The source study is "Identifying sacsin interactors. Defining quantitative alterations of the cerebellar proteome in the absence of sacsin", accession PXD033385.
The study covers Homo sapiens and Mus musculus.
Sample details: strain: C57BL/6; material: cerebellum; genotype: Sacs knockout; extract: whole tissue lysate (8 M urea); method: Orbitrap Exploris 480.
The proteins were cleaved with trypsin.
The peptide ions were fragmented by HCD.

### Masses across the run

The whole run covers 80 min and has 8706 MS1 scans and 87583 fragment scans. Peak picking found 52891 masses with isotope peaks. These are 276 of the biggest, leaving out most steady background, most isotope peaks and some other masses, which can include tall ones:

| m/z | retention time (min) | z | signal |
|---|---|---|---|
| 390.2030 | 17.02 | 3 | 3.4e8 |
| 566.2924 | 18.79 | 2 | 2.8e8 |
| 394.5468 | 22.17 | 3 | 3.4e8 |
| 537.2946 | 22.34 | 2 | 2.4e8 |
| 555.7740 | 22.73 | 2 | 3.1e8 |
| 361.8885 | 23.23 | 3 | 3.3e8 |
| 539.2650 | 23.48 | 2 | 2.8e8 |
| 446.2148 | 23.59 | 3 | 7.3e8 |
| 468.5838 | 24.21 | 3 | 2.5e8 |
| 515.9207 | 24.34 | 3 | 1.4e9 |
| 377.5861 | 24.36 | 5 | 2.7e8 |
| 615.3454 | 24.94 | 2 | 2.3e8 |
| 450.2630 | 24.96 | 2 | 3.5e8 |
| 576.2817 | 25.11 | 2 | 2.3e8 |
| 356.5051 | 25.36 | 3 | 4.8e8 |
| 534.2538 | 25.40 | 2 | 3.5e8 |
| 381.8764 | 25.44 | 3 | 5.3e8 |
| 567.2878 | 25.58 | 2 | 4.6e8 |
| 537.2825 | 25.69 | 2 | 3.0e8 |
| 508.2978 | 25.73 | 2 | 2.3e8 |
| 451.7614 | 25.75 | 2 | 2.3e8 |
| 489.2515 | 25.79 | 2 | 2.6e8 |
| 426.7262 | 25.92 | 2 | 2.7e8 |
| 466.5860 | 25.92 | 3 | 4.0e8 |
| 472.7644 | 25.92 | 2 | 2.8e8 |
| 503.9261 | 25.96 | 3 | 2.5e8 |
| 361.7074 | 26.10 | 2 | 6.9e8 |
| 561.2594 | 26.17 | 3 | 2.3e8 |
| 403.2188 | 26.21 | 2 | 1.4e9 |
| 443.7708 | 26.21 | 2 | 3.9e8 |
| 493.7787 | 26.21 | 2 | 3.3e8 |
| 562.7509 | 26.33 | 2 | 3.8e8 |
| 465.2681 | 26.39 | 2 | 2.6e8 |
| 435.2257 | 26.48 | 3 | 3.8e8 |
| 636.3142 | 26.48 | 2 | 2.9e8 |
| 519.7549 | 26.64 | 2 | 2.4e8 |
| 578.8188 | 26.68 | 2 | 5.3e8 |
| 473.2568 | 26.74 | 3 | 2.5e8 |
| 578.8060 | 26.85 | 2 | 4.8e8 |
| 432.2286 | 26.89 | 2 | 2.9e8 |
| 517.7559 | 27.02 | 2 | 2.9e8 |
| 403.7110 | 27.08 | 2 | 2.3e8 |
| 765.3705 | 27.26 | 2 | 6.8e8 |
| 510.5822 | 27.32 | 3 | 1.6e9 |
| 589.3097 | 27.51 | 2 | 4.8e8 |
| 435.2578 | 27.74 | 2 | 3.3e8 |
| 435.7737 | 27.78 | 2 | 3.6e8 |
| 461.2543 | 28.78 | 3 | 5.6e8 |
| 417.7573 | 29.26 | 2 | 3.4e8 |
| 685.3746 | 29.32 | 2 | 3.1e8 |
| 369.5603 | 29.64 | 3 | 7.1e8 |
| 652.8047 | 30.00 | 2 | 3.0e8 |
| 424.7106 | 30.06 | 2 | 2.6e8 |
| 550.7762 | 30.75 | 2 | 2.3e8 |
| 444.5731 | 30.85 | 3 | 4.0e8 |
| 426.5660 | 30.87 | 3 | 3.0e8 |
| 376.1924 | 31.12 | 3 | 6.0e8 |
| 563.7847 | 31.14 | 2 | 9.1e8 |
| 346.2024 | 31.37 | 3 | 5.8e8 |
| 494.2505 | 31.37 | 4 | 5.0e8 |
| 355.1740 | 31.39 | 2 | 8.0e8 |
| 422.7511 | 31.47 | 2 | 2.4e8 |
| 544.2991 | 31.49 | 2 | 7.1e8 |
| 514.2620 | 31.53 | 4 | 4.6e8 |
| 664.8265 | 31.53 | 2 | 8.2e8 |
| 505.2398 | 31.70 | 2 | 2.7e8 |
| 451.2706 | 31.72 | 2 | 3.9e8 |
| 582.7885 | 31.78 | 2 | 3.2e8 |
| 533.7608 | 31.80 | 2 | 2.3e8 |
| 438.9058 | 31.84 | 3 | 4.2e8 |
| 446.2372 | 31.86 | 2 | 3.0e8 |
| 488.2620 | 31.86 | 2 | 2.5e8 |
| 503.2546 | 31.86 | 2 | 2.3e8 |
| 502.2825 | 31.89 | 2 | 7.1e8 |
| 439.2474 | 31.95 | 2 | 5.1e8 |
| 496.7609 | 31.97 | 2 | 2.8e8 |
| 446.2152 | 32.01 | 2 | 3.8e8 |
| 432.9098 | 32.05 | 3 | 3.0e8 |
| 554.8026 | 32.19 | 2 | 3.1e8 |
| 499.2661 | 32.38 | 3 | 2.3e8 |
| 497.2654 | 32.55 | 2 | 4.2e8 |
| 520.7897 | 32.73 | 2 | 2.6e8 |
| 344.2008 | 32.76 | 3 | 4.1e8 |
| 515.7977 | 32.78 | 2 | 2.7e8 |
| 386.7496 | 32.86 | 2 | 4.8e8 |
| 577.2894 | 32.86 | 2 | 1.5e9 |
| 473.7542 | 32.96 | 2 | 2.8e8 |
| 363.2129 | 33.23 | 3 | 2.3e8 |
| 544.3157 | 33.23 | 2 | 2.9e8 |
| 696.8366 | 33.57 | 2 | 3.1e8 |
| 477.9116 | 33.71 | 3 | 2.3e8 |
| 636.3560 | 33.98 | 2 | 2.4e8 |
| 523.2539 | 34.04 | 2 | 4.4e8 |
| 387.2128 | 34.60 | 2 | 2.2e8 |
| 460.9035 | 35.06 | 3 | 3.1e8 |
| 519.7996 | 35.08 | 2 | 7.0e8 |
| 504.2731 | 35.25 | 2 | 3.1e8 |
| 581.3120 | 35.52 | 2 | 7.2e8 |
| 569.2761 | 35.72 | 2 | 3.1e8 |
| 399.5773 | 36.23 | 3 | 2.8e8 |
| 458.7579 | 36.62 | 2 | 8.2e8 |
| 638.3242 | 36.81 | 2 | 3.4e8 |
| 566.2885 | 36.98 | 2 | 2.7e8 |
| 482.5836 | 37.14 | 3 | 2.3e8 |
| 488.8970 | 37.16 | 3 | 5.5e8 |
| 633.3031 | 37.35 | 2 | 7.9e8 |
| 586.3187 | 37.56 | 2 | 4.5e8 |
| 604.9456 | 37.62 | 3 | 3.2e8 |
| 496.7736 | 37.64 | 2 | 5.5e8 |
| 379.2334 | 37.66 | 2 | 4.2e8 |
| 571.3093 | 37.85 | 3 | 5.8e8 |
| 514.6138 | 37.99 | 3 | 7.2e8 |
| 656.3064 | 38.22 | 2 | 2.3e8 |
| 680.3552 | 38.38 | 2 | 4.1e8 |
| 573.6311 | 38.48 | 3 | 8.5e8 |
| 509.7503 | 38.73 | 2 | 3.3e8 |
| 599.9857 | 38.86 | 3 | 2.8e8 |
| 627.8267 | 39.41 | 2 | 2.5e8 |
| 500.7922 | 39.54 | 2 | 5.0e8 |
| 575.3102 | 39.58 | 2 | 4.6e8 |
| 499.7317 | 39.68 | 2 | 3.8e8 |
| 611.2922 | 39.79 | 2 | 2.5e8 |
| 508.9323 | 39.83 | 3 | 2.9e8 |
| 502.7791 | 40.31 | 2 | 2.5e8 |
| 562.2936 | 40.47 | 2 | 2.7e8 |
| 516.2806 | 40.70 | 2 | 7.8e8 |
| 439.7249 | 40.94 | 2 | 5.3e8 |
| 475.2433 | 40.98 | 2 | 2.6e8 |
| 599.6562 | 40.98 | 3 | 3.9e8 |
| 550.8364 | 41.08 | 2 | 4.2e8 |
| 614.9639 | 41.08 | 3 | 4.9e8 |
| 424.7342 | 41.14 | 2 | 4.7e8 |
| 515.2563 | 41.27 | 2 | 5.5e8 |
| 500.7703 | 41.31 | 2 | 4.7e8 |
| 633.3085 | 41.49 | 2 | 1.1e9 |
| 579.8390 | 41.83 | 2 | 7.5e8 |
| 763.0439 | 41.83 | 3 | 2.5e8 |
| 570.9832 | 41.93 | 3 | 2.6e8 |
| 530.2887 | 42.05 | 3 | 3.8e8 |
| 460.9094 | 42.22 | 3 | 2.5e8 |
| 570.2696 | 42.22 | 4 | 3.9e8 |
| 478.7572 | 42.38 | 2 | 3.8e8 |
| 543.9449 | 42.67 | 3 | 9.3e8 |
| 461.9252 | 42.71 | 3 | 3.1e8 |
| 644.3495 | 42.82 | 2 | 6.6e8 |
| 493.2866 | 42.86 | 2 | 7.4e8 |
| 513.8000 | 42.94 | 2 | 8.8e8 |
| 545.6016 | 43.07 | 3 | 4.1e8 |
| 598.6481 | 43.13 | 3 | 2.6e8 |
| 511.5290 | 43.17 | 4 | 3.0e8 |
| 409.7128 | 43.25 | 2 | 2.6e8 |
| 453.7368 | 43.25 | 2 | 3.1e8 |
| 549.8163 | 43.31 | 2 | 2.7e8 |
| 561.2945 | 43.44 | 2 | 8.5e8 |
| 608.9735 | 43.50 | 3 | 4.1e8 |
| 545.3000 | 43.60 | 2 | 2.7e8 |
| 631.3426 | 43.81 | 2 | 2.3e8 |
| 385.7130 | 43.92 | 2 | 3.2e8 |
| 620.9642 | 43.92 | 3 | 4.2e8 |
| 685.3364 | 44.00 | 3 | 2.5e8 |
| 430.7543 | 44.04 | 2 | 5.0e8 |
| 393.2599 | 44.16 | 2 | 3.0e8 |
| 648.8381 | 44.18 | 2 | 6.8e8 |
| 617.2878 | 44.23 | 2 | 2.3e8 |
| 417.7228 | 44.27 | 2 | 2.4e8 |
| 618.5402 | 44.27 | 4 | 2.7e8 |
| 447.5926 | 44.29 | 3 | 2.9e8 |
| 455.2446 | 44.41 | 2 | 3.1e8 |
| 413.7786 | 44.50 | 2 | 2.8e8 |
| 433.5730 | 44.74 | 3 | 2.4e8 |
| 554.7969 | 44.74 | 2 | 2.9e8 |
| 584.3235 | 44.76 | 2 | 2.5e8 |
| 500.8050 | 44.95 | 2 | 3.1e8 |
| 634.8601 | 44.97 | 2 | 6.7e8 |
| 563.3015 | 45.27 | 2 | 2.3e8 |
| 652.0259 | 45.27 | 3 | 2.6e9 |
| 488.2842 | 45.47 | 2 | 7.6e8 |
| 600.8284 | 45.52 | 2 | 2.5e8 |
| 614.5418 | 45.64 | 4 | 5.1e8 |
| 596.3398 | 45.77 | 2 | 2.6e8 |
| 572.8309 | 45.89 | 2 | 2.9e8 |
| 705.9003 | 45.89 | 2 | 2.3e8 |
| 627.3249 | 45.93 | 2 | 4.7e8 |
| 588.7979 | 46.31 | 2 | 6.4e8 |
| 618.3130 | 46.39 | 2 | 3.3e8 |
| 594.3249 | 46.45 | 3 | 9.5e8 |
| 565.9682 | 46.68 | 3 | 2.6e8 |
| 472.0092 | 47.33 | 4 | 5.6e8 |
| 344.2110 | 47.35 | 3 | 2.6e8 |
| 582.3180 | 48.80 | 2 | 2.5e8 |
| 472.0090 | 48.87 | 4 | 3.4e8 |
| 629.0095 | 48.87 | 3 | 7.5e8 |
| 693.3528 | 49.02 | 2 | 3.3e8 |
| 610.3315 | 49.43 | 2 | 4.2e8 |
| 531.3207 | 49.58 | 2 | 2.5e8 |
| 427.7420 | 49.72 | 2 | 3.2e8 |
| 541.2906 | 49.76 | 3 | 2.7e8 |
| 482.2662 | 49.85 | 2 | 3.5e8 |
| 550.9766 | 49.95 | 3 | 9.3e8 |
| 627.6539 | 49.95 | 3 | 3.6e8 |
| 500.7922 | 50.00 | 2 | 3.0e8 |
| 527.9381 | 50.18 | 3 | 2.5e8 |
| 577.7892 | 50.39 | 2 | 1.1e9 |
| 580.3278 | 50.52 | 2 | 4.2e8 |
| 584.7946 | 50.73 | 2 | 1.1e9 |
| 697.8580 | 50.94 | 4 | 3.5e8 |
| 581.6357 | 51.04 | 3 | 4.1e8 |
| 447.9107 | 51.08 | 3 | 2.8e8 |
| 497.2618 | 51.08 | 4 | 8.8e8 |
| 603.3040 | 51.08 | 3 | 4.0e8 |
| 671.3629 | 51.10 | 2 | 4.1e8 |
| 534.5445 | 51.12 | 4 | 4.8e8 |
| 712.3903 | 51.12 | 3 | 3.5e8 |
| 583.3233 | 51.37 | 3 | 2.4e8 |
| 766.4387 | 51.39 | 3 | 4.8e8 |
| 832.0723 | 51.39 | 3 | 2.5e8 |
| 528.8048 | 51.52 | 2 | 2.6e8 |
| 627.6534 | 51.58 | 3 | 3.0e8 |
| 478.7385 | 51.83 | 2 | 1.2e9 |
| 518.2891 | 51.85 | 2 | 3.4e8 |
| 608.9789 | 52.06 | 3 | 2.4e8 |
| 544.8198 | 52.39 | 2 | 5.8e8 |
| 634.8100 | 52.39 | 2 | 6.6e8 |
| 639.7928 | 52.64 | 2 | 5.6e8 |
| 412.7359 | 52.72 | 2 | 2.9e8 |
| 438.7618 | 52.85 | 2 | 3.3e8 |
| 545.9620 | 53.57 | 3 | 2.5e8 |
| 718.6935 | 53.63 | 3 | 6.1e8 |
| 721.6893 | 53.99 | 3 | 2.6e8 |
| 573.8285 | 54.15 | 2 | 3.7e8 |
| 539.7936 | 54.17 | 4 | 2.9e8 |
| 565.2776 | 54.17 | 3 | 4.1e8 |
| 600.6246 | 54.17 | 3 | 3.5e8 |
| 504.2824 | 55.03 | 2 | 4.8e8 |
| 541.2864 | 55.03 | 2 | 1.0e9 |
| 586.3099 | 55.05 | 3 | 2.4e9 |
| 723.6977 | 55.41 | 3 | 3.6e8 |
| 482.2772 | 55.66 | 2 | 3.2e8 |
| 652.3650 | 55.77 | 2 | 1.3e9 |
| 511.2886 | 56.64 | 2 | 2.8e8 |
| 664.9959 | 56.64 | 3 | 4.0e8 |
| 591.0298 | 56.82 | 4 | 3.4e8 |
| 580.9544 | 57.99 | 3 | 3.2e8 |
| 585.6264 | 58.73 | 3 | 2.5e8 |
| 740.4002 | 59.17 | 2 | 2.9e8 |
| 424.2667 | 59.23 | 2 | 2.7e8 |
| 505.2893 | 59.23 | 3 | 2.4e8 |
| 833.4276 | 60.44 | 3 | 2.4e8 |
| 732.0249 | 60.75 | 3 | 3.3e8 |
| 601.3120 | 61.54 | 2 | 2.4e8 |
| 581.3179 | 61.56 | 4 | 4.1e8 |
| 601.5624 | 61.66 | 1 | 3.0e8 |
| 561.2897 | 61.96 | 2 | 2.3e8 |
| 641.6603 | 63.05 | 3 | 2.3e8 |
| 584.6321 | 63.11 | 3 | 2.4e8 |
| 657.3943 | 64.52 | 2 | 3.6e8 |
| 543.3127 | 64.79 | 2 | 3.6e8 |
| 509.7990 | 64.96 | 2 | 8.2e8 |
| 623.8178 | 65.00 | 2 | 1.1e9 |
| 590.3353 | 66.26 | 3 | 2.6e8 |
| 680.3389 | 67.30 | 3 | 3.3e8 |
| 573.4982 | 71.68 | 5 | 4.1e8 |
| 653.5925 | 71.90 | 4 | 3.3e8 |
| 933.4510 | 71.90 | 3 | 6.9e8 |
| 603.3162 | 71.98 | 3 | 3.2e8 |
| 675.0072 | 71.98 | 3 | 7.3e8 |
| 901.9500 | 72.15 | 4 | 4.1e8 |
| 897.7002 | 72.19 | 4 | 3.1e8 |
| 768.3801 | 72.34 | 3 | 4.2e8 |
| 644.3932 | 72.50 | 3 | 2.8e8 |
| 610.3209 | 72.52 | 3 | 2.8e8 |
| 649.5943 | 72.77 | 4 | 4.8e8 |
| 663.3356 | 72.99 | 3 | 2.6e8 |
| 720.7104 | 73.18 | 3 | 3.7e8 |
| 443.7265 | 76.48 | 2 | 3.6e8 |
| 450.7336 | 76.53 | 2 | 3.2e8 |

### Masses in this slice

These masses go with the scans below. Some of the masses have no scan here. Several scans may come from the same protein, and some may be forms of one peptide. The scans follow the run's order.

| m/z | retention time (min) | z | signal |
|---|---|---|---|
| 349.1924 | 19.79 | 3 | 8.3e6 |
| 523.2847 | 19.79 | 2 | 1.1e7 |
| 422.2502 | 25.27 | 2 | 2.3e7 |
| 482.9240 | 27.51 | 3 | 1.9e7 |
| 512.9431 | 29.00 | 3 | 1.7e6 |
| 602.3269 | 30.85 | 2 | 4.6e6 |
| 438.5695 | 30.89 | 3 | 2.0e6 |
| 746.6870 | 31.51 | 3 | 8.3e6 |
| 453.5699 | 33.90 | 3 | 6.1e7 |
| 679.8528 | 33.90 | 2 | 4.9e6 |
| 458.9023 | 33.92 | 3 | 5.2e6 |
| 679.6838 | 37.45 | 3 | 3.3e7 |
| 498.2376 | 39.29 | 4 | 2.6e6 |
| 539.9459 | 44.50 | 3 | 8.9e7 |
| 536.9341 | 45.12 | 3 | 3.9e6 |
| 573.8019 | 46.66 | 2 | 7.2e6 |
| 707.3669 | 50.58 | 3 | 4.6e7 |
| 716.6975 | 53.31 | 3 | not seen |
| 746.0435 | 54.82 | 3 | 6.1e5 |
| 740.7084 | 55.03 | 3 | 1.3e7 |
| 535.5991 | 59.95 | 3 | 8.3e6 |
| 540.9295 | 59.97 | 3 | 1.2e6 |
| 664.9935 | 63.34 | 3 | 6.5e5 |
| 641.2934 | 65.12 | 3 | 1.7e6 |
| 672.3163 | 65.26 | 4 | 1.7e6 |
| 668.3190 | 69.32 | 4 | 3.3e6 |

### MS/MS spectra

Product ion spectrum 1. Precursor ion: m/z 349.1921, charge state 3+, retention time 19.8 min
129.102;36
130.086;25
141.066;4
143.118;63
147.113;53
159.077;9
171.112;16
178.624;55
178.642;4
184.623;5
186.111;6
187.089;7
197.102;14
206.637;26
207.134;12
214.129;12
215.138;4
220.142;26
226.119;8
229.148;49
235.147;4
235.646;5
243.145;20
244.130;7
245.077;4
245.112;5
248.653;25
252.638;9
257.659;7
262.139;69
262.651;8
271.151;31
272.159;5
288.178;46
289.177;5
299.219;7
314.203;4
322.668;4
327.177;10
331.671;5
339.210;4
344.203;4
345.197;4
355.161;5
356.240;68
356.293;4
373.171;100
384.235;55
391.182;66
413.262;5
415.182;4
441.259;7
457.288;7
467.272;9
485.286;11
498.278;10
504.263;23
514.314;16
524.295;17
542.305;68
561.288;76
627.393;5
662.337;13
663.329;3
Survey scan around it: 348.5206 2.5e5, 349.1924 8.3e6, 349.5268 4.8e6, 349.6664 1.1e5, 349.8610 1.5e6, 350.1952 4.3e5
Possible peptides:
1) GRGITGIEDK (99%)
Protein: Transketolase (Tkt, P40142)
Interpreted peaks: y1-18 (129.10) | y1-17 (130.09) | int. TG-18 (141.07) | int. GI-28 (143.12) | y1 (147.11) | int. TG (159.08) | int. GI (171.11) | y3-18^2+ (187.09) | b2-17 (197.10) | b2 (214.13) | int. IT (215.14) | b5^2+ (243.15) | y2-18 (244.13) | int. ED (245.08) | y2-17 (245.11) | y4^2+ (252.64) | y2 (262.14) | b6-18^2+ (262.65) | b3 (271.15) | int. GIT (272.16) | y6-18^2+ (322.67) | y6^2+ (331.67) | a4 (356.24) | y3-18 (373.17) | b4 (384.24) | y3 (391.18) | int. GIED (415.18) | a5 (457.29) | b5-18 (467.27) | b5 (485.29) | y4 (504.26) | b6-18 (524.30) | b6 (542.31) | y5 (561.29) | y6 (662.34)

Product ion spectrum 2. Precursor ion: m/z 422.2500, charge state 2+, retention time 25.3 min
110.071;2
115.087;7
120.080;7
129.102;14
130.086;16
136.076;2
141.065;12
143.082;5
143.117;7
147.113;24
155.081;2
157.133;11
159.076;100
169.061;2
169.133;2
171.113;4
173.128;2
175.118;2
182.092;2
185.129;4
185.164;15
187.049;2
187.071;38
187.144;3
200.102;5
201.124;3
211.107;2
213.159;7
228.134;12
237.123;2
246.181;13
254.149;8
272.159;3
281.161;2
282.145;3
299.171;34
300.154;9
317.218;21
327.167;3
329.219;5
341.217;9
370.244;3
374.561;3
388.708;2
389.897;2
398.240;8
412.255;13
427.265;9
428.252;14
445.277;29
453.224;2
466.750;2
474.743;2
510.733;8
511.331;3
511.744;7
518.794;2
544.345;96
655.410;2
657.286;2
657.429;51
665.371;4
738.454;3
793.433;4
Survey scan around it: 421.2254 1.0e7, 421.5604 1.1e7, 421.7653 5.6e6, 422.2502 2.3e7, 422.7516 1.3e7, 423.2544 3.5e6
Possible peptides:
1) DAIVQAVK (99%)
Protein: Transketolase (Tkt, P40142)
Interpreted peaks: y1-18 (129.10) | y1-17 (130.09) | int. AV-28 (143.12) | y1 (147.11) | int. AI-28 (157.13) | a2 (159.08) | b2-18 (169.06) | int. AV (171.11) | int. AI (185.13) | int. IV-28 (185.16) | b2 (187.07) | int. QA (200.10) | int. IV (213.16) | int. VQ (228.13) | y2 (246.18) | a3 (272.16) | b3-18 (282.15) | int. VQA (299.17) | b3 (300.15) | y3 (317.22) | y6^2+ (329.22) | int. IVQ (341.22) | int. VQAV (398.24) | int. AIVQ (412.26) | y4-18 (427.27) | y4-17 (428.25) | y4 (445.28) | y5 (544.35) | y6 (657.43)

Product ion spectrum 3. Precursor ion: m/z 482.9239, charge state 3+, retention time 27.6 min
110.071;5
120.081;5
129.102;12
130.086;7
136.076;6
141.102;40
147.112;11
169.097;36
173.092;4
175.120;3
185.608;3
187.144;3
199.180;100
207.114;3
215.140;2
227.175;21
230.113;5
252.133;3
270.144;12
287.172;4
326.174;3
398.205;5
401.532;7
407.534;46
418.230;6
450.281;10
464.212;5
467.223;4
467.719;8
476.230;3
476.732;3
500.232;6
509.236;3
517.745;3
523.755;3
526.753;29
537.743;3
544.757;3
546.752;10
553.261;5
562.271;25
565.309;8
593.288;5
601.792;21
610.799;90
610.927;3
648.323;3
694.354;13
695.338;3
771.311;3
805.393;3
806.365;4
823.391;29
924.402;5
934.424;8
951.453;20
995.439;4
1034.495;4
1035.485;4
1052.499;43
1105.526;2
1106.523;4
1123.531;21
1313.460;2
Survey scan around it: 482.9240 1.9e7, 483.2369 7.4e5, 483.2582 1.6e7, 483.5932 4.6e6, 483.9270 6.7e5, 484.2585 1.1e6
Possible peptides:
1) IIPATQEEDRFK (99%)
Protein: MAGUK p55 subfamily member 3 (Mpp3, O88910)
Interpreted peaks: imm F (120.08) | y1-18 (129.10) | y1-17 (130.09) | int. PA-28 (141.10) | y1 (147.11) | int. PA (169.10) | int. AT (173.09) | a2 (199.18) | b2 (227.18) | int. TQ (230.11) | int. PAT-18 (252.13) | int. PAT (270.14) | int. PATQ (398.21) | y10^3+ (407.53) | y3 (450.28) | y7-18^2+ (467.22) | y7-17^2+ (467.72) | y7^2+ (476.23) | y8-18^2+ (517.75) | y8^2+ (526.75) | y9-18^2+ (553.26) | y9^2+ (562.27) | y4 (565.31) | y10-18^2+ (601.79) | y10^2+ (610.80) | y5 (694.35) | y6-17 (806.37) | y6 (823.39) | y7-17 (934.42) | y7 (951.45) | y8-18 (1034.50) | y8 (1052.50) | y9-18 (1105.53) | y9 (1123.53)

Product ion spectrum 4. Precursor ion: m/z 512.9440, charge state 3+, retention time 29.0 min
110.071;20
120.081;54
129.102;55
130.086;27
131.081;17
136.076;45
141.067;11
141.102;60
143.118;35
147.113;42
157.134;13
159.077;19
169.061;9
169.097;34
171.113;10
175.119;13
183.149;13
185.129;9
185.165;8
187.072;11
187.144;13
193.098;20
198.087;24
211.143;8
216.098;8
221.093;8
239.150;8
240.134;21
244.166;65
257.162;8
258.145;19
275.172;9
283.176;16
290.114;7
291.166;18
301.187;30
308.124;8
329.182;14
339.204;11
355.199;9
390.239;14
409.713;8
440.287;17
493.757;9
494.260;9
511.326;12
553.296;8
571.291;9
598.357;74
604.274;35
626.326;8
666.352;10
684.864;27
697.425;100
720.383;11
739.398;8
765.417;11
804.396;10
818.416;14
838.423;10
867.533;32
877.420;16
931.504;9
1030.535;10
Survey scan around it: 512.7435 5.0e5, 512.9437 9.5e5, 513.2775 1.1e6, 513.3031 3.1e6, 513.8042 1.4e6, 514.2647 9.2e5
Possible peptides:
1) PAPLQHQVDIYQK (99%)
Protein: Transketolase (Tkt, P40142)
Interpreted peaks: imm H (110.07) | y1-18 (129.10) | y1-17 (130.09) | imm Y (136.08) | a2 (141.10) | y1 (147.11) | b2 (169.10) | y2-18 (257.16) | y2-17 (258.15) | y2 (275.17) | int. PLQ (339.20) | b9^2+ (493.76) | b9^2+ isotope (494.26) | y9-17^2+ (571.29) | y5 (666.35) | y11^2+ (684.86) | y12^2+ (720.38) | y6 (765.42) | y8 (1030.54)

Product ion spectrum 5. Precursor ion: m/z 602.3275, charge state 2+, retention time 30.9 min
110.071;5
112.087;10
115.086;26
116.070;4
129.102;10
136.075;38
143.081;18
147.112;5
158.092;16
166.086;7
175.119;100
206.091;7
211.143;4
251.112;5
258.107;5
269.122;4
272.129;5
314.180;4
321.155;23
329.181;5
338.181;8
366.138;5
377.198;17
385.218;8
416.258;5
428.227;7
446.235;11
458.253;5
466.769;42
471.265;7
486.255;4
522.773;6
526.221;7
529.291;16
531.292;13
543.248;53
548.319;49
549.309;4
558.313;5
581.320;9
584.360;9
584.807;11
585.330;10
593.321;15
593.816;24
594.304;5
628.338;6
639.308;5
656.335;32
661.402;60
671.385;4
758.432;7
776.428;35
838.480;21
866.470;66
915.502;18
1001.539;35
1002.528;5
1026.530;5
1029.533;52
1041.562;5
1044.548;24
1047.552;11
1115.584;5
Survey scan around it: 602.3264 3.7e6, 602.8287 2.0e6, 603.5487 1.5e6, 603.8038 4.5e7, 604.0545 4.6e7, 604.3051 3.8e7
Possible peptides:
1) AAERDLPLYR (99%)
Protein: Gamma-enolase (Eno2, P17183)
Interpreted peaks: imm R-17 (112.09) | a2 (115.09) | imm Y (136.08) | b2 (143.08) | y1-17 (158.09) | y1 (175.12) | int. LP (211.14) | y2-17 (321.16) | y2 (338.18) | b7^2+ (377.20) | int. RDL (385.22) | b4 (428.23) | y7-17^2+ (458.25) | y7^2+ (466.77) | y8-17^2+ (522.77) | b5-17 (526.22) | y8^2+ (531.29) | b5 (543.25) | y4 (548.32) | parent-18^2+ (593.32) | parent-17^2+ (593.82) | a6 (628.34) | b6-17 (639.31) | b6 (656.34) | y5 (661.40) | y6 (776.43) | a8 (838.48) | b8 (866.47) | y7-17 (915.50) | a9 (1001.54) | b9 (1029.53) | y8-17 (1044.55) | y9-17 (1115.58)

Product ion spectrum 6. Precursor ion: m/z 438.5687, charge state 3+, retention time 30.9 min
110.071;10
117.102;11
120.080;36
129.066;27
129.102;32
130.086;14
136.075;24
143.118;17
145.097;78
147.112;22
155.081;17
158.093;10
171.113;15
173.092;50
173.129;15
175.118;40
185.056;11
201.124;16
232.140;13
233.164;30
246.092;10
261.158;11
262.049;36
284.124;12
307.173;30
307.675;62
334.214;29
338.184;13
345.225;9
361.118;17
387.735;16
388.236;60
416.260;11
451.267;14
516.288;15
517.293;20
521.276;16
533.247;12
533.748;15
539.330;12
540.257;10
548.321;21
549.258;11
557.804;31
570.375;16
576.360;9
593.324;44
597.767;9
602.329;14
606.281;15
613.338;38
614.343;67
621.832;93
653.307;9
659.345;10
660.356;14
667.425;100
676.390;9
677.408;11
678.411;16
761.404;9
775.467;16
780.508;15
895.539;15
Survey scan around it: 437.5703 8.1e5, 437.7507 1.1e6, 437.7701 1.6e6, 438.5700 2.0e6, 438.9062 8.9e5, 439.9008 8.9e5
Against scan 5, this peptide measures about 110.04 Da heavier. The peaks in common include scan 5's y1, y2 and y4. Shifted by that mass: that scan's b5 to 653.31 (b7 here).
Possible peptides:
1) AGAAE[-18.0106]RDLPLYR (50%)
2) AGAAERD[-18.0106]LPLYR (35%)
Protein: Gamma-enolase (Eno2, P17183)
Interpreted peaks, assuming the first: b2 (129.07) | imm Y (136.08) | y1-17 (158.09) | y1 (175.12) | y2 (338.18) | y3 (451.27) | y4 (548.32) | y9^2+ (557.80) | y10^2+ (593.32) | y11^2+ (621.83) | b7 (653.31)

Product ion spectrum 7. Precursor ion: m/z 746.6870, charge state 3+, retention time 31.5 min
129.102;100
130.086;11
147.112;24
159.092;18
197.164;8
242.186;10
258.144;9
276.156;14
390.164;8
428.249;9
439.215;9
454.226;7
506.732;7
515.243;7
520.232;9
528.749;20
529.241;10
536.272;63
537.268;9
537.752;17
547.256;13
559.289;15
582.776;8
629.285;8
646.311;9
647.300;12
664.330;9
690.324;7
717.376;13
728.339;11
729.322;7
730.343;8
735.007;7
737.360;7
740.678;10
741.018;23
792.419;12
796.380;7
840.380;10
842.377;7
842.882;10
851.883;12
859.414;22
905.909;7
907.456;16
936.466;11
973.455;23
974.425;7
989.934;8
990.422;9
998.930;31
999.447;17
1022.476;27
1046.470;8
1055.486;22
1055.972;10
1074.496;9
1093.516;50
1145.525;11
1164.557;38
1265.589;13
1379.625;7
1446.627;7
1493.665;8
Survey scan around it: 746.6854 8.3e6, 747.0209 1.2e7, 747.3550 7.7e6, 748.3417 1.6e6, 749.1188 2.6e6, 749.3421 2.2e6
Possible peptides:
1) KLGEMWNNTAADDKQPYEK (99%)
Protein: High mobility group protein B1 (Hmgb1, P63158)
Interpreted peaks: y1-18 (129.10) | y1-17 (130.09) | y1 (147.11) | imm W (159.09) | b2 (242.19) | y2-18 (258.14) | y2 (276.16) | int. PYE (390.16) | b4 (428.25) | y3 (439.22) | y7^2+ (454.23) | b9-18^2+ (528.75) | b9-17^2+ (529.24) | y4 (536.27) | b9^2+ (537.75) | y9^2+ (547.26) | b5 (559.29) | y10^2+ (582.78) | y5-18 (646.31) | y5-17 (647.30) | y5 (664.33) | y12^2+ (690.32) | b6-17 (728.34) | parent-18^3+ (740.68) | parent-17^3+ (741.02) | y6 (792.42) | y14^2+ (840.38) | b7-17 (842.38) | b15-18^2+ (842.88) | b15^2+ (851.88) | b7 (859.41) | y15^2+ (905.91) | y7 (907.46) | b8 (973.46) | y17-18^2+ (989.93) | y17-17^2+ (990.42) | y17^2+ (998.93) | y8 (1022.48) | b18^2+ (1046.47) | y18^2+ (1055.49) | b9 (1074.50) | y9 (1093.52) | b10 (1145.53) | y10 (1164.56) | y11 (1265.59) | y12 (1379.63) | b13 (1446.63) | y13 (1493.67)

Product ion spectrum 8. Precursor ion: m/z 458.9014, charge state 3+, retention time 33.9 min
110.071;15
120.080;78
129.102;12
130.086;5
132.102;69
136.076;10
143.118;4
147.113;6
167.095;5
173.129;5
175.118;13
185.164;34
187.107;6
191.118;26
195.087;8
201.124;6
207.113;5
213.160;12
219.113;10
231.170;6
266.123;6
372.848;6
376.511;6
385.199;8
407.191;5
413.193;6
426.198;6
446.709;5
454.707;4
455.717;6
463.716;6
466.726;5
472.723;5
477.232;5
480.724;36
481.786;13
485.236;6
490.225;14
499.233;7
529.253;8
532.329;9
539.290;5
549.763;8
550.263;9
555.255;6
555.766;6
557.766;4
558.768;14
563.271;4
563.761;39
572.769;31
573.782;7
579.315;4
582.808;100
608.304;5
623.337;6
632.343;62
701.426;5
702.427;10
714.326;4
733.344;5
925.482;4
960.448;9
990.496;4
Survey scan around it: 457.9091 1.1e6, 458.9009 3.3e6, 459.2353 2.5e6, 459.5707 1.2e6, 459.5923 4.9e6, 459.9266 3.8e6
Possible peptides:
1) FAGH[+15.9949]NFRNPSVL (40%)
2) FAGHNFRNP[+15.9949]SVL (10%)
3) none of these (50%)
Protein: Gamma-enolase (Eno2, P17183), if the peptide is right
Interpreted peaks, assuming the first: imm H (110.07) | imm F (120.08) | y1 (132.10) | a2 (191.12) | y2-18 (213.16) | b2 (219.11) | y2 (231.17) | b8^2+ (480.72) | b9^2+ (529.25) | b10-18^2+ (563.76) | b10^2+ (572.77) | b8 (960.45)

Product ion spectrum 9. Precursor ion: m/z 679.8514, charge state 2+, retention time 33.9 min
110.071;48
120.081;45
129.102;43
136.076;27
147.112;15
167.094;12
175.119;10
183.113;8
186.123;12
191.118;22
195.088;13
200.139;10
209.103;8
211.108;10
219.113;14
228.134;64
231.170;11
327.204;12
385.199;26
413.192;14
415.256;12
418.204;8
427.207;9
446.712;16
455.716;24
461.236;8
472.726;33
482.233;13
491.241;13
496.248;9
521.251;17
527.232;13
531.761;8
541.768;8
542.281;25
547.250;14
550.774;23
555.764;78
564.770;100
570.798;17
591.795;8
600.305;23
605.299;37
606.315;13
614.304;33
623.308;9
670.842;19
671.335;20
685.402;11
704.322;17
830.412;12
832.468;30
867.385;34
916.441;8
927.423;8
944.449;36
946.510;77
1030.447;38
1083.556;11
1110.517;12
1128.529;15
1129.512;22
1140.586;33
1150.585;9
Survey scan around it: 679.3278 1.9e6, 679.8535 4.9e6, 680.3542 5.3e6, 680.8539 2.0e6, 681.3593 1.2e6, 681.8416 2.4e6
Possible peptides:
1) FAGHNFRNPSVL (99%)
Protein: Gamma-enolase (Eno2, P17183)
Interpreted peaks: imm H (110.07) | imm F (120.08) | int. GH-28 (167.09) | a2 (191.12) | int. GH (195.09) | b2 (219.11) | y2 (231.17) | a4 (385.20) | b4 (413.19) | y4 (415.26) | b8^2+ (472.73) | b9^2+ (521.25) | b5 (527.23) | y9^2+ (542.28) | b10-18^2+ (555.76) | b10^2+ (564.77) | y10^2+ (570.80) | b11-18^2+ (605.30) | y11^2+ (606.32) | b11^2+ (614.30) | parent-18^2+ (670.84) | parent-17^2+ (671.34) | y6 (685.40) | b7 (830.41) | y7 (832.47) | b8-17 (927.42) | b8 (944.45) | y8 (946.51) | y9 (1083.56) | b10-18 (1110.52) | b10 (1128.53) | y10 (1140.59)

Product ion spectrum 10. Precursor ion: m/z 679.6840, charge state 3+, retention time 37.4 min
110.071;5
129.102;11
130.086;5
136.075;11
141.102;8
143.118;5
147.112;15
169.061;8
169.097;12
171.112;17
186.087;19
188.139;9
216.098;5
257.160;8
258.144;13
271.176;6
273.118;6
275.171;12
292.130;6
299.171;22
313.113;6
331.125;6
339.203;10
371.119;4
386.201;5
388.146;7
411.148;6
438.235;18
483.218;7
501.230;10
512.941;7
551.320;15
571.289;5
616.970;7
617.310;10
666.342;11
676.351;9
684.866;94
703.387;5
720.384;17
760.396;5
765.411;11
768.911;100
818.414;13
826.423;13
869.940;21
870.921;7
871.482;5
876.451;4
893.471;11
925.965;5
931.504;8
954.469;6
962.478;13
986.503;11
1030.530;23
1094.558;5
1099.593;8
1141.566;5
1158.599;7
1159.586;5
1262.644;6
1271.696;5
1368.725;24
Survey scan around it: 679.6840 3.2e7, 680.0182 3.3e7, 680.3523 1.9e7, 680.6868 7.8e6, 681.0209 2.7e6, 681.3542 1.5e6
Compared with scan 4, the neutral mass is about 500.22 Da heavier. The peaks in common include that scan's y1, y2, y5, y6, y8, y11^2+ and y12^2+.
Possible peptides:
1) LGQSDPAPLQHQVDIYQK (99%)
Protein: Transketolase (Tkt, P40142)
Interpreted peaks: imm H (110.07) | y1-18 (129.10) | y1-17 (130.09) | imm Y (136.08) | int. PA-28 (141.10) | a2 (143.12) | y1 (147.11) | int. PA (169.10) | b2 (171.11) | int. GQ (186.09) | int. QS (216.10) | y2-18 (257.16) | y2-17 (258.14) | a3 (271.18) | int. GQS (273.12) | y2 (275.17) | int. YQ (292.13) | b3 (299.17) | int. QSD-18 (313.11) | int. QSD (331.13) | int. PLQ (339.20) | b4 (386.20) | int. GQSD (388.15) | y3 (438.24) | b5-18 (483.22) | b5 (501.23) | y4 (551.32) | y9-17^2+ (571.29) | y5 (666.34) | y11-17^2+ (676.35) | y11^2+ (684.87) | int. PLQHQV (703.39) | y12^2+ (720.38) | y13-17^2+ (760.40) | y6 (765.41) | y13^2+ (768.91) | y14^2+ (826.42) | y15^2+ (869.94) | y7-17 (876.45) | y7 (893.47) | y17^2+ (962.48) | y8 (1030.53) | y9-17 (1141.57) | y11 (1368.73)

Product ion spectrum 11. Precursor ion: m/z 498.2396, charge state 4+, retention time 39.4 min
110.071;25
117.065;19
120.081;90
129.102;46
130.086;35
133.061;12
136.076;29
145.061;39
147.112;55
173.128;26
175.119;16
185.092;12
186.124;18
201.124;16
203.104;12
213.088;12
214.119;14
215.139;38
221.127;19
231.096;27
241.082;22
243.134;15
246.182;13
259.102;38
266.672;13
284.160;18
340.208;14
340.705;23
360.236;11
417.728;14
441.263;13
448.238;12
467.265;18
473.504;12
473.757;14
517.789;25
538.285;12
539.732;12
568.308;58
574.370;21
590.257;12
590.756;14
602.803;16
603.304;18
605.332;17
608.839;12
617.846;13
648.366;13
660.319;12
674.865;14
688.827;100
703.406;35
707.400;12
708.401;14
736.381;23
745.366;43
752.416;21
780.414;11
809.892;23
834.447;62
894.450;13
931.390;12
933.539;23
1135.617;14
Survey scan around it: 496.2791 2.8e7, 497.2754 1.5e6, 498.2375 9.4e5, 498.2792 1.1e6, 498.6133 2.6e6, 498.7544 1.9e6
Possible peptides:
1) IEEELGDEARFAGHNFR (99%)
Protein: Gamma-enolase (Eno2, P17183)
Interpreted peaks: imm H (110.07) | imm F (120.08) | y1 (175.12) | a2 (215.14) | b2 (243.13) | y9^2+ (538.29) | y10^2+ (602.80) | y10^2+ isotope (603.30) | y11^2+ (660.32) | y12^2+ (688.83) | y13^2+ (745.37) | y14^2+ (809.89)
Likely interfering peptide: SGNVTTVMETIGRK (3+, m/z 498.26): b2 (145.06) | y1 (147.11) | b3 (259.10) | y3 (360.24) | y5 (574.37) | y6 (703.41) | y7 (834.45) | y10 (1135.62)

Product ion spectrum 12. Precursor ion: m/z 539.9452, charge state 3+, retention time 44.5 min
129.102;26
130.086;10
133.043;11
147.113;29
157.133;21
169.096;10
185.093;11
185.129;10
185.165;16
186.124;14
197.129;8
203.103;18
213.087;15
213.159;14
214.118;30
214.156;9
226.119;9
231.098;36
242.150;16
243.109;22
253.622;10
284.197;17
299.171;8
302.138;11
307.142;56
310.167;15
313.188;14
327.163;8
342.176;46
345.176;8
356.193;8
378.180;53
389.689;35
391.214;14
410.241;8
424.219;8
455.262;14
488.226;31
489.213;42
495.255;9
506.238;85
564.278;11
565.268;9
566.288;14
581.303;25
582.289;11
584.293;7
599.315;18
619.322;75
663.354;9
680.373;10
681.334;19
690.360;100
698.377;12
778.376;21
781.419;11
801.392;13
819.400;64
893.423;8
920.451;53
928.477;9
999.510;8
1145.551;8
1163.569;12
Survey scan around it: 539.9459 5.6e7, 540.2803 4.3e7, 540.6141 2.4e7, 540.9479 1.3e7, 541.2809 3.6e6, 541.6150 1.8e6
Possible peptides:
1) VNQIGSVTEAIQAC[+57.0215]K (99%)
Protein: Gamma-enolase (Eno2, P17183)
Interpreted peaks: y1-18 (129.10) | y1-17 (130.09) | imm C(cam) (133.04) | y1 (147.11) | int. AI-28 (157.13) | int. AI (185.13) | a2 (186.12) | int. TE-28 (203.10) | int. TE-18 (213.09) | b2 (214.12) | int. QI-28 (214.16) | int. TE (231.10) | int. QI (242.15) | int. NQ (243.11) | y4^2+ (253.62) | int. QIG (299.17) | y2 (307.14) | y5^2+ (310.17) | int. AIQ (313.19) | b3 (342.18) | int. GSVT (345.18) | int. NQI (356.19) | y3 (378.18) | b4 (455.26) | y4-18 (488.23) | y4-17 (489.21) | b5-17 (495.26) | y4 (506.24) | b6-18 (581.30) | y11^2+ (582.29) | b6 (599.32) | y5 (619.32) | b7-18 (680.37) | y6 (690.36) | b7 (698.38) | b8-18 (781.42) | y7-18 (801.39) | y7 (819.40) | y8 (920.45) | b9 (928.48) | b10 (999.51) | y11-18 (1145.55) | y11 (1163.57)

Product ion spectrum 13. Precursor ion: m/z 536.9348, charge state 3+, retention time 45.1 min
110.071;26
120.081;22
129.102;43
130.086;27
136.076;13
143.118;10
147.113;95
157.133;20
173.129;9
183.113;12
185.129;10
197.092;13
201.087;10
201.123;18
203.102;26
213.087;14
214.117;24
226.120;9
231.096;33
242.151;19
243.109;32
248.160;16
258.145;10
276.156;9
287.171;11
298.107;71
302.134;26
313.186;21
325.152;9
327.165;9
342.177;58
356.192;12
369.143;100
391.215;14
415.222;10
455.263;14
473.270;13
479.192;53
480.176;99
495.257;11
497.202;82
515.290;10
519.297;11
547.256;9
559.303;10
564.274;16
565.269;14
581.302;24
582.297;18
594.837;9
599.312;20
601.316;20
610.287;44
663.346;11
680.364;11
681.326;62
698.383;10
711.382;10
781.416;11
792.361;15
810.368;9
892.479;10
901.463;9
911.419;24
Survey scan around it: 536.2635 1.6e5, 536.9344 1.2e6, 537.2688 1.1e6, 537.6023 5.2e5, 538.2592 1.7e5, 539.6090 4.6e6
Against scan 12, this peptide measures about 9.03 Da lighter. Shared peaks include that scan's b2, b3, b4, b6, b7 and y1. Moved by the same mass: that scan's y2 to 298.11, y3 to 369.14, y4 to 497.20, y5 to 610.29, y6 to 681.33.
Possible peptides:
1) VNQIGSVTEAIQAC[+47.9847]K (90%)
Protein: Gamma-enolase (Eno2, P17183)
Interpreted peaks: y1-18 (129.10) | y1-17 (130.09) | y1 (147.11) | int. AI-28 (157.13) | int. VT-28 (173.13) | int. VT-18 (183.11) | int. AI (185.13) | b2-17 (197.09) | int. EA (201.09) | int. VT (201.12) | int. TE-28 (203.10) | int. TE-18 (213.09) | b2 (214.12) | int. TE (231.10) | int. QI (242.15) | int. NQ (243.11) | int. IGS (258.15) | y2 (298.11) | int. TEA (302.13) | int. AIQ (313.19) | b3-17 (325.15) | b3 (342.18) | int. NQI (356.19) | y3 (369.14) | b4 (455.26) | y4-18 (479.19) | y4-17 (480.18) | b5-17 (495.26) | y4 (497.20) | b6-18 (581.30) | b6 (599.31) | y5 (610.29) | y6 (681.33) | b7 (698.38) | b8-18 (781.42) | y7-18 (792.36) | y7 (810.37) | y8 (911.42)

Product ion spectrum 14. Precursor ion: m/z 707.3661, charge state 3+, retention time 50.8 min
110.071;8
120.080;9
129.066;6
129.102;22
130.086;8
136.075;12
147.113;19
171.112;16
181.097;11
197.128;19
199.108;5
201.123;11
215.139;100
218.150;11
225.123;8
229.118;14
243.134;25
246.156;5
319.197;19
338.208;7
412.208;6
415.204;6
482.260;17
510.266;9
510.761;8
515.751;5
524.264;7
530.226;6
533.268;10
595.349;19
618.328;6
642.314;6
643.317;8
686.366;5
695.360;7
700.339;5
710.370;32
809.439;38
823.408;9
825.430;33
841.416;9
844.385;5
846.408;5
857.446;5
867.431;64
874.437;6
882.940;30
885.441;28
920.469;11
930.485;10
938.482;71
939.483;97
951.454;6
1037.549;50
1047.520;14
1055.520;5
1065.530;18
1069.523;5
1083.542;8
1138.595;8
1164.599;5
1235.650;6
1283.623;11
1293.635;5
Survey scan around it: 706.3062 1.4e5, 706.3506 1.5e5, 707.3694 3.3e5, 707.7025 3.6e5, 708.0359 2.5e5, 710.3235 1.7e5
Possible peptides:
1) EILDSRGNPTVEVDLYTAK (99%)
Protein: Gamma-enolase (Eno2, P17183)
Interpreted peaks: y1-18 (129.10) | y1-17 (130.09) | imm Y (136.08) | y1 (147.11) | int. PT-28 (171.11) | int. PT-18 (181.10) | int. PT (199.11) | y2-17 (201.12) | a2 (215.14) | y2 (218.15) | b2-18 (225.12) | int. LD (229.12) | b2 (243.13) | y3 (319.20) | b3-18 (338.21) | int. SRGN (415.20) | y4 (482.26) | y9-17^2+ (510.76) | b10-18^2+ (533.27) | y5 (595.35) | y11^2+ (618.33) | y6 (710.37) | y7 (809.44) | y15^2+ (825.43) | a8 (857.45) | b8-18 (867.43) | y16^2+ (882.94) | b8 (885.44) | y8-18 (920.47) | y17-18^2+ (930.49) | y8 (938.48) | y17^2+ (939.48) | y9 (1037.55) | b10-18 (1065.53) | b10 (1083.54) | y10 (1138.60) | b11-18 (1164.60) | y11 (1235.65) | b12-18 (1293.64)

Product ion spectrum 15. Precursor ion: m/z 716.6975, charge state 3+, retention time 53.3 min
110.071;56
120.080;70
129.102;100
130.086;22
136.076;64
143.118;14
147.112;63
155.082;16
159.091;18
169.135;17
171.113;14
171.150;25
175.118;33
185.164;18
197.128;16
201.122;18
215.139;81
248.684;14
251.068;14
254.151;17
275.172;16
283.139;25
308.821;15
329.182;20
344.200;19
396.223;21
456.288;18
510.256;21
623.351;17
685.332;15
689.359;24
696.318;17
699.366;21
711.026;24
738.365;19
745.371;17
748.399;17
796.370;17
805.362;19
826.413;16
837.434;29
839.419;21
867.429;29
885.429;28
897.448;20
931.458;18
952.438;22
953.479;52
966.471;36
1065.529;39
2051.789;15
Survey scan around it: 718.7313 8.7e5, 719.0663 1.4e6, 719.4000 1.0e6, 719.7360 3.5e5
Compared with scan 14, the neutral mass is about 27.99 Da heavier. The peaks in common include that scan's b8 and y1. Moved by the same mass: scan 14's y4 to 510.26, y5 to 623.35, y6 to 738.37, y7 to 837.43, y8 to 966.47.
Possible peptides:
1) EILDSRGNPTVEVDLYT[+27.9949]AK (90%)
Protein: Gamma-enolase (Eno2, P17183)
Interpreted peaks: y1-18 (129.10) | y1-17 (130.09) | imm Y (136.08) | y1 (147.11) | y2-17 (201.12) | a2 (215.14) | y3-18 (329.18) | y4 (510.26) | y5 (623.35) | y12^2+ (689.36) | parent-17^3+ (711.03) | y6 (738.37) | y7 (837.43) | y15^2+ (839.42) | b8-18 (867.43) | b8 (885.43) | y17^2+ (953.48) | y8 (966.47) | y9 (1065.53)

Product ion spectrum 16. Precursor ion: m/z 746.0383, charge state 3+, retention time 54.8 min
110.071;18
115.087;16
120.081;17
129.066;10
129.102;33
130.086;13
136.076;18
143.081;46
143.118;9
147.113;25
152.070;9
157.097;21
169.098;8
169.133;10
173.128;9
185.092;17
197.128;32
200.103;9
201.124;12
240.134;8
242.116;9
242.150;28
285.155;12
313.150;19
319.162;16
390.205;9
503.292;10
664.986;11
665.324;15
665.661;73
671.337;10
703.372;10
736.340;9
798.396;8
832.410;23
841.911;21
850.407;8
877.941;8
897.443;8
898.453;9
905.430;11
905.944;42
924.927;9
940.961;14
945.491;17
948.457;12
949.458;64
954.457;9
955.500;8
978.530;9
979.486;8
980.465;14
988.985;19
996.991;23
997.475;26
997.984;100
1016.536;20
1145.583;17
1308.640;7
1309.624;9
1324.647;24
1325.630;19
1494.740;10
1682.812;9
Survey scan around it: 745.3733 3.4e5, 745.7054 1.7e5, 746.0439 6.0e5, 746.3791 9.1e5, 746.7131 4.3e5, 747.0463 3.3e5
Possible peptides: no reliable match

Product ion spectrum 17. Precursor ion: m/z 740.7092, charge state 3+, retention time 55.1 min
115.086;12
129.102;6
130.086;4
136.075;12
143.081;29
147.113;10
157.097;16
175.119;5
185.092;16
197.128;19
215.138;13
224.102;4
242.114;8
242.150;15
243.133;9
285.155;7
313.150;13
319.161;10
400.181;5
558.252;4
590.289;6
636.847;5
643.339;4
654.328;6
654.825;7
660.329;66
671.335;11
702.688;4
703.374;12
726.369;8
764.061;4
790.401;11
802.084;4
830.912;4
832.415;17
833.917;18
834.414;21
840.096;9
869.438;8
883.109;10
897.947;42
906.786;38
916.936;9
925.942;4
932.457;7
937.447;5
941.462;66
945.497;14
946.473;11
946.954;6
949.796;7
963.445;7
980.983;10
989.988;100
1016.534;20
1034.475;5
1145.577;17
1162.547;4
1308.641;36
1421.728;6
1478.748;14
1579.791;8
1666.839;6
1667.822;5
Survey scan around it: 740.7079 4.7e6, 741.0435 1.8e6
Possible peptides:
1) AAVPSGASTGIYEALELRDGDK (99%)
Protein: Gamma-enolase (Eno2, P17183) (or a close relative)
Interpreted peaks: a2 (115.09) | y1-18 (129.10) | y1-17 (130.09) | imm Y (136.08) | b2 (143.08) | y1 (147.11) | int. PS-28 (157.10) | int. PS (185.09) | int. VP (197.13) | int. LE-28 (215.14) | int. PSG-18 (224.10) | int. PSG (242.11) | b3 (242.15) | int. LE (243.13) | int. PSGA (313.15) | y3 (319.16) | int. PSGAS (400.18) | y5 (590.29) | y11^2+ (654.83) | y19^3+ (660.33) | y6 (703.37) | y14^2+ (790.40) | y7 (832.42) | y15^2+ (833.92) | y15^2+ isotope (834.41) | y16^2+ (869.44) | y17^2+ (897.95) | y18-18^2+ (932.46) | y18^2+ (941.46) | y8 (945.50) | y19-18^2+ (980.98) | y19^2+ (989.99) | y9 (1016.53) | y10 (1145.58) | y11 (1308.64) | y12 (1421.73) | y13 (1478.75) | y14 (1579.79) | y15 (1666.84)

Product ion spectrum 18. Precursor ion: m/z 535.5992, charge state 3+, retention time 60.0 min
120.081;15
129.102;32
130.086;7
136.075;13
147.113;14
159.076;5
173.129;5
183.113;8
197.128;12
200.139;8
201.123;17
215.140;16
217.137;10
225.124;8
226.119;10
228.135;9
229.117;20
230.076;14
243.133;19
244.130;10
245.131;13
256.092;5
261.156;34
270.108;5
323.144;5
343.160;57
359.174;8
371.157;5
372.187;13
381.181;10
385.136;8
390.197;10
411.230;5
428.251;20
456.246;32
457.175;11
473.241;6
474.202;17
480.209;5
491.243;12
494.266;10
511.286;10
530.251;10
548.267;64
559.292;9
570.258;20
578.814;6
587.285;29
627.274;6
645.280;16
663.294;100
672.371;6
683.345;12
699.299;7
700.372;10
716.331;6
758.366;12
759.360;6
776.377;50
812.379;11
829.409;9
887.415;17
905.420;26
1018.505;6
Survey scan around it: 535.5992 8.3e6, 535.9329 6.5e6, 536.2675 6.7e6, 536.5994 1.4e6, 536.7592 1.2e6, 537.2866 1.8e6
Possible peptides:
1) LDNLMLELDGTENK (99%)
Protein: Gamma-enolase (Eno2, P17183)
Interpreted peaks: y1-18 (129.10) | y1-17 (130.09) | y1 (147.11) | int. GT (159.08) | int. NL-28 (200.14) | a2 (201.12) | int. LE-28 (215.14) | int. LM-28 (217.14) | int. LE-18 (225.12) | int. NL (228.14) | b2 (229.12) | int. DN (230.08) | int. LE (243.13) | y2-17 (244.13) | int. LM (245.13) | y2 (261.16) | y6-18^2+ (323.14) | b3 (343.16) | int. NLM (359.17) | y3-18 (372.19) | y3 (390.20) | a4 (428.25) | b4 (456.25) | int. DNLM (474.20) | y4 (491.24) | y5-18 (530.25) | y5 (548.27) | a5 (559.29) | b5-17 (570.26) | b5 (587.29) | y6-18 (645.28) | y6 (663.29) | a6 (672.37) | b6-17 (683.35) | b6 (700.37) | y7-18 (758.37) | y7 (776.38) | b7-17 (812.38) | b7 (829.41) | y8-18 (887.42) | y8 (905.42) | y9 (1018.51)

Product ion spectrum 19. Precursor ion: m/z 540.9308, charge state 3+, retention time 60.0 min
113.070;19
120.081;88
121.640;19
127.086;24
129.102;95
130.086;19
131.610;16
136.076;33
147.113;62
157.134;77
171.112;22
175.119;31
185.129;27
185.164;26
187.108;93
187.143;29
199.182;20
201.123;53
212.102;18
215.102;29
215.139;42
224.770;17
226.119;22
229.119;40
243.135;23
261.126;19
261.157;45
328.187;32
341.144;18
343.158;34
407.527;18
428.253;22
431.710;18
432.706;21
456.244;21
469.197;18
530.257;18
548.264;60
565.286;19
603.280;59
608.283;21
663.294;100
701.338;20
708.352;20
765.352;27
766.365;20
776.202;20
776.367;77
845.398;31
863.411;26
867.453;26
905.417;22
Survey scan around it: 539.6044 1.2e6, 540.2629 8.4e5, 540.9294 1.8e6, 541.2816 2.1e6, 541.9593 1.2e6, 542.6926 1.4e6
Relative to scan 18, this peptide measures about 15.99 Da heavier. Shared peaks include that scan's b3, b4, y1, y2, y5, y6, y7 and y8. Moved by the same mass: scan 18's b5 to 603.28, b7 to 845.40.
Possible peptides:
1) LDNLM[+15.9949]LELDGTENK (99%)
Protein: Gamma-enolase (Eno2, P17183)
Interpreted peaks: y1-18 (129.10) | y1-17 (130.09) | y1 (147.11) | a2 (201.12) | b2 (229.12) | y2 (261.16) | b3 (343.16) | a4 (428.25) | b4 (456.24) | y5-18 (530.26) | y5 (548.26) | b5 (603.28) | y6 (663.29) | y7 (776.37) | b7 (845.40) | y8 (905.42)

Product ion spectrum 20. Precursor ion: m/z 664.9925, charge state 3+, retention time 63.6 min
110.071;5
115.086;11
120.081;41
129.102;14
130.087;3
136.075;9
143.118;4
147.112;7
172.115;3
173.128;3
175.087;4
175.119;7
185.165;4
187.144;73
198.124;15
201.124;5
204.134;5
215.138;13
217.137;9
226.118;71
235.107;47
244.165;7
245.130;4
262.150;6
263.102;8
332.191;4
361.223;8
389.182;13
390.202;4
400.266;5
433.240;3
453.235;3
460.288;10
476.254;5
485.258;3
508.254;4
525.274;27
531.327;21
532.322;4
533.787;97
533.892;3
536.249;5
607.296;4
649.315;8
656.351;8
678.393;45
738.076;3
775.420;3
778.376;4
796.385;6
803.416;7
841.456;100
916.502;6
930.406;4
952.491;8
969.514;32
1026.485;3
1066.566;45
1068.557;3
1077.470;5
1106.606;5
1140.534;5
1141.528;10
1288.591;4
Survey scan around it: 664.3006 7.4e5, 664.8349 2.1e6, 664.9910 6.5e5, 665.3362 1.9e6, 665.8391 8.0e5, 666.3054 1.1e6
Possible peptides:
1) RPPSAFFLFC[+47.9847]SEYRPK (40%)
2) none of these (60%)
Protein: High mobility group protein B1 (Hmgb1, P63158), if the peptide is right
Interpreted peaks: imm F (120.08) | y1-18 (129.10) | y1-17 (130.09) | imm Y (136.08) | y1 (147.11) | y2 (244.17) | y6^2+ (390.20) | y3 (400.27) | b6 (656.35) | a7 (775.42) | y12^2+ (778.38) | b7 (803.42) | b8 (916.50) | y7 (930.41) | y8 (1077.47)

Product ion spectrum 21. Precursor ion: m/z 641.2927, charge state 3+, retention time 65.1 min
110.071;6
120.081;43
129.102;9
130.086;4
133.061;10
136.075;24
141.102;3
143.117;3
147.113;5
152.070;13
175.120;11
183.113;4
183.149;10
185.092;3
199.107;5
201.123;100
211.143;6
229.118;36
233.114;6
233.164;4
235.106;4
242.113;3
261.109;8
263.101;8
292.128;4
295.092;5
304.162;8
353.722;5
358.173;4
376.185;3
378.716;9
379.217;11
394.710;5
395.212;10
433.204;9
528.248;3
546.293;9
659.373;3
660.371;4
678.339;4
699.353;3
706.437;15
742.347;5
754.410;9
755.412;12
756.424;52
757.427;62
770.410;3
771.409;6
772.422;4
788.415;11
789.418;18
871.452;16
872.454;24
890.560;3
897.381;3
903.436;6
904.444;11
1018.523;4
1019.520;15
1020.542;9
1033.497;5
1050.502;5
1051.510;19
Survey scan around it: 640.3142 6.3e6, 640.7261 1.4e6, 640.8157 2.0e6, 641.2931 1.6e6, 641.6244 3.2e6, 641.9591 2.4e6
Possible peptides:
1) FFGPGEFDPSVDVYAM[+15.9949]K (90%)
Protein: Phosphatidylinositol 5-phosphate 4-kinase type-2 beta (Pip4k2b, Q80XI4)
Interpreted peaks: imm F (120.08) | y1-18 (129.10) | y1-17 (130.09) | imm Y (136.08) | y1 (147.11) | y4 (528.25) | y6 (742.35) | b8 (897.38)

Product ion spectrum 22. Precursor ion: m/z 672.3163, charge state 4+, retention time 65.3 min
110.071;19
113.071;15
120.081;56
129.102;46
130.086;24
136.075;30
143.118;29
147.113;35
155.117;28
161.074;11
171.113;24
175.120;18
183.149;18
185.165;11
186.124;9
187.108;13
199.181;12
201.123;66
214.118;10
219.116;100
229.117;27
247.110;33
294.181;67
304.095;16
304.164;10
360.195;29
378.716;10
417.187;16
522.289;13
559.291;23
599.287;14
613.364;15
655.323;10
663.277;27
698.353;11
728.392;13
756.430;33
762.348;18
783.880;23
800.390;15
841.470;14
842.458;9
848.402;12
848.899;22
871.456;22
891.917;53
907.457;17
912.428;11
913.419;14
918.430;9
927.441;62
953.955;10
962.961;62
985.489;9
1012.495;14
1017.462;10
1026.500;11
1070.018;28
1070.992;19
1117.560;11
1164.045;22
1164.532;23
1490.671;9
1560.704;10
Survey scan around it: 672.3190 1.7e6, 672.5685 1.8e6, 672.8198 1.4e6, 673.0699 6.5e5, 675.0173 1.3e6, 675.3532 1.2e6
Possible peptides:
1) M[+15.9949]VIGMDVAASEFYRDGKYDLDFK (99%)
Protein: Gamma-enolase (Eno2, P17183)
Interpreted peaks: imm F (120.08) | y1-18 (129.10) | y1-17 (130.09) | imm Y (136.08) | int. IG-28 (143.12) | y1 (147.11) | int. IG (171.11) | int. GK (186.12) | int. DL-28 (201.12) | a2 (219.12) | int. DL (229.12) | b2 (247.11) | y2 (294.18) | int. GMD (304.10) | b3 (360.20) | y4 (522.29) | b6-64 (599.29) | b6 (663.28) | b7-64 (698.35) | b7 (762.35) | y12^2+ (783.88) | y6 (800.39) | y13^2+ (848.40) | y13^2+ isotope (848.90) | y14^2+ (891.92) | y15-18^2+ (918.43) | y15^2+ (927.44) | y16-18^2+ (953.96) | y16^2+ (962.96) | y8 (985.49) | y17^2+ (1012.50) | y18^2+ (1070.02) | y20^2+ (1164.05)

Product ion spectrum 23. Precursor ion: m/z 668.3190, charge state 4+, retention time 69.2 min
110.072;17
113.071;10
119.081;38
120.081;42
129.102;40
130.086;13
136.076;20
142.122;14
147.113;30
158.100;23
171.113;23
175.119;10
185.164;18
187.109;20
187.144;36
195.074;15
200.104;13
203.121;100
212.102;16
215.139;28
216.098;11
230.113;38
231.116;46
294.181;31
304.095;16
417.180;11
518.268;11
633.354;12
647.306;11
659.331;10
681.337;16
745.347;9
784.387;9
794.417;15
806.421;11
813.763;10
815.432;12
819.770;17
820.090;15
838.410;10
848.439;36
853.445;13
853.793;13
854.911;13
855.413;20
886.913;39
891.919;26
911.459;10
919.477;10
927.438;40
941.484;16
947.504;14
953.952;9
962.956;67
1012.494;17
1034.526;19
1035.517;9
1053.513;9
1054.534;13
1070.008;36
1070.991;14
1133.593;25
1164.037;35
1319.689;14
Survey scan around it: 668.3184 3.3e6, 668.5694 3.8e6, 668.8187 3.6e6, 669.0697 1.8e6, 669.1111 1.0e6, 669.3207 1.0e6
Relative to scan 22, this peptide measures about 15.99 Da lighter. Shared peaks include that scan's y1, y2, y14^2+, y15^2+, y16^2+, y17^2+, y18^2+ and y20^2+. Shifted by that mass: scan 22's b2 to 231.12.
Possible peptides:
1) MVIGMDVAASEFYRDGKYDLDFK (90%)
Protein: Gamma-enolase (Eno2, P17183)
Interpreted peaks: imm F (120.08) | y1-18 (129.10) | y1-17 (130.09) | imm Y (136.08) | y1 (147.11) | a2 (203.12) | int. AAS-18 (212.10) | int. AAS (230.11) | b2 (231.12) | y2 (294.18) | int. GMD (304.10) | int. IGMD (417.18) | y14^2+ (891.92) | y7-17 (911.46) | y15^2+ (927.44) | y16-18^2+ (953.95) | y16^2+ (962.96) | y17^2+ (1012.49) | y18^2+ (1070.01) | y20^2+ (1164.04)

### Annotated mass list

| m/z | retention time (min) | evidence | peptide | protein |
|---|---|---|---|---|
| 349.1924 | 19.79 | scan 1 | GRGITGIEDK | Tkt |
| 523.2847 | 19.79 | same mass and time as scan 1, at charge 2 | GRGITGIEDK | Tkt |
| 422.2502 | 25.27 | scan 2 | DAIVQAVK | Tkt |
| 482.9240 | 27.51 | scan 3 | IIPATQEEDRFK | Mpp3 |
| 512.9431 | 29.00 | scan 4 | PAPLQHQVDIYQK | Tkt |
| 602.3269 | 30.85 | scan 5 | AAERDLPLYR | Eno2 |
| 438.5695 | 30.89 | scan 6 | AGAAE[-18.0106]RDLPLYR (site uncertain) | Eno2 |
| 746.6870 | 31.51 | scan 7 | KLGEMWNNTAADDKQPYEK | Hmgb1 |
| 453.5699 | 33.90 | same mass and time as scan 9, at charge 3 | FAGHNFRNPSVL | Eno2 |
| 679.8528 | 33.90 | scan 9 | FAGHNFRNPSVL | Eno2 |
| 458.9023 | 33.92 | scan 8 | FAGH[+15.9949]NFRNPSVL (only a guess) | Eno2, if the peptide is right |
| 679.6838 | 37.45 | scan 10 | LGQSDPAPLQHQVDIYQK | Tkt |
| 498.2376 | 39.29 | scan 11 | IEEELGDEARFAGHNFR | Eno2 |
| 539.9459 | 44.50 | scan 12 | VNQIGSVTEAIQAC[+57.0215]K | Eno2 |
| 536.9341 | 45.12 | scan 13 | VNQIGSVTEAIQAC[+47.9847]K | Eno2 |
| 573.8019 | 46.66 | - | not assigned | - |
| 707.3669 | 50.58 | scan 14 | EILDSRGNPTVEVDLYTAK | Eno2 |
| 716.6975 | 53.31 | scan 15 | EILDSRGNPTVEVDLYT[+27.9949]AK | Eno2 |
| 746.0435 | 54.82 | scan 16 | not assigned | - |
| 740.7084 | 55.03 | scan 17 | AAVPSGASTGIYEALELRDGDK | Eno2 (or a close relative) |
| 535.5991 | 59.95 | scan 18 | LDNLMLELDGTENK | Eno2 |
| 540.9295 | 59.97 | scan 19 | LDNLM[+15.9949]LELDGTENK | Eno2 |
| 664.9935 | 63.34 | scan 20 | RPPSAFFLFC[+47.9847]SEYRPK (only a guess) | Hmgb1, if the peptide is right |
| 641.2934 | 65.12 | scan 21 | FFGPGEFDPSVDVYAM[+15.9949]K | Pip4k2b |
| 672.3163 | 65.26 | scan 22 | M[+15.9949]VIGMDVAASEFYRDGKYDLDFK | Eno2 |
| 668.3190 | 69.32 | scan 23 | MVIGMDVAASEFYRDGKYDLDFK | Eno2 |

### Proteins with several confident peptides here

- Scans 1, 2, 4 and 10: 4 peptides of Transketolase (Tkt, P40142). These scans cover residues 187-204, 245-254 and 610-617 of its 623 residues.
- Scans 5, 6, 9, 11, 12, 13, 14, 15, 17, 18, 19, 22 and 23: 9 peptides of Gamma-enolase (Eno2, P17183). These scans cover residues 10-28, 33-54, 90-103, 121-132, 240-262, 344-358 and 413-434 of its 434 residues. 1 of the peptides could also come from a close relative. Scan 8 may belong here too.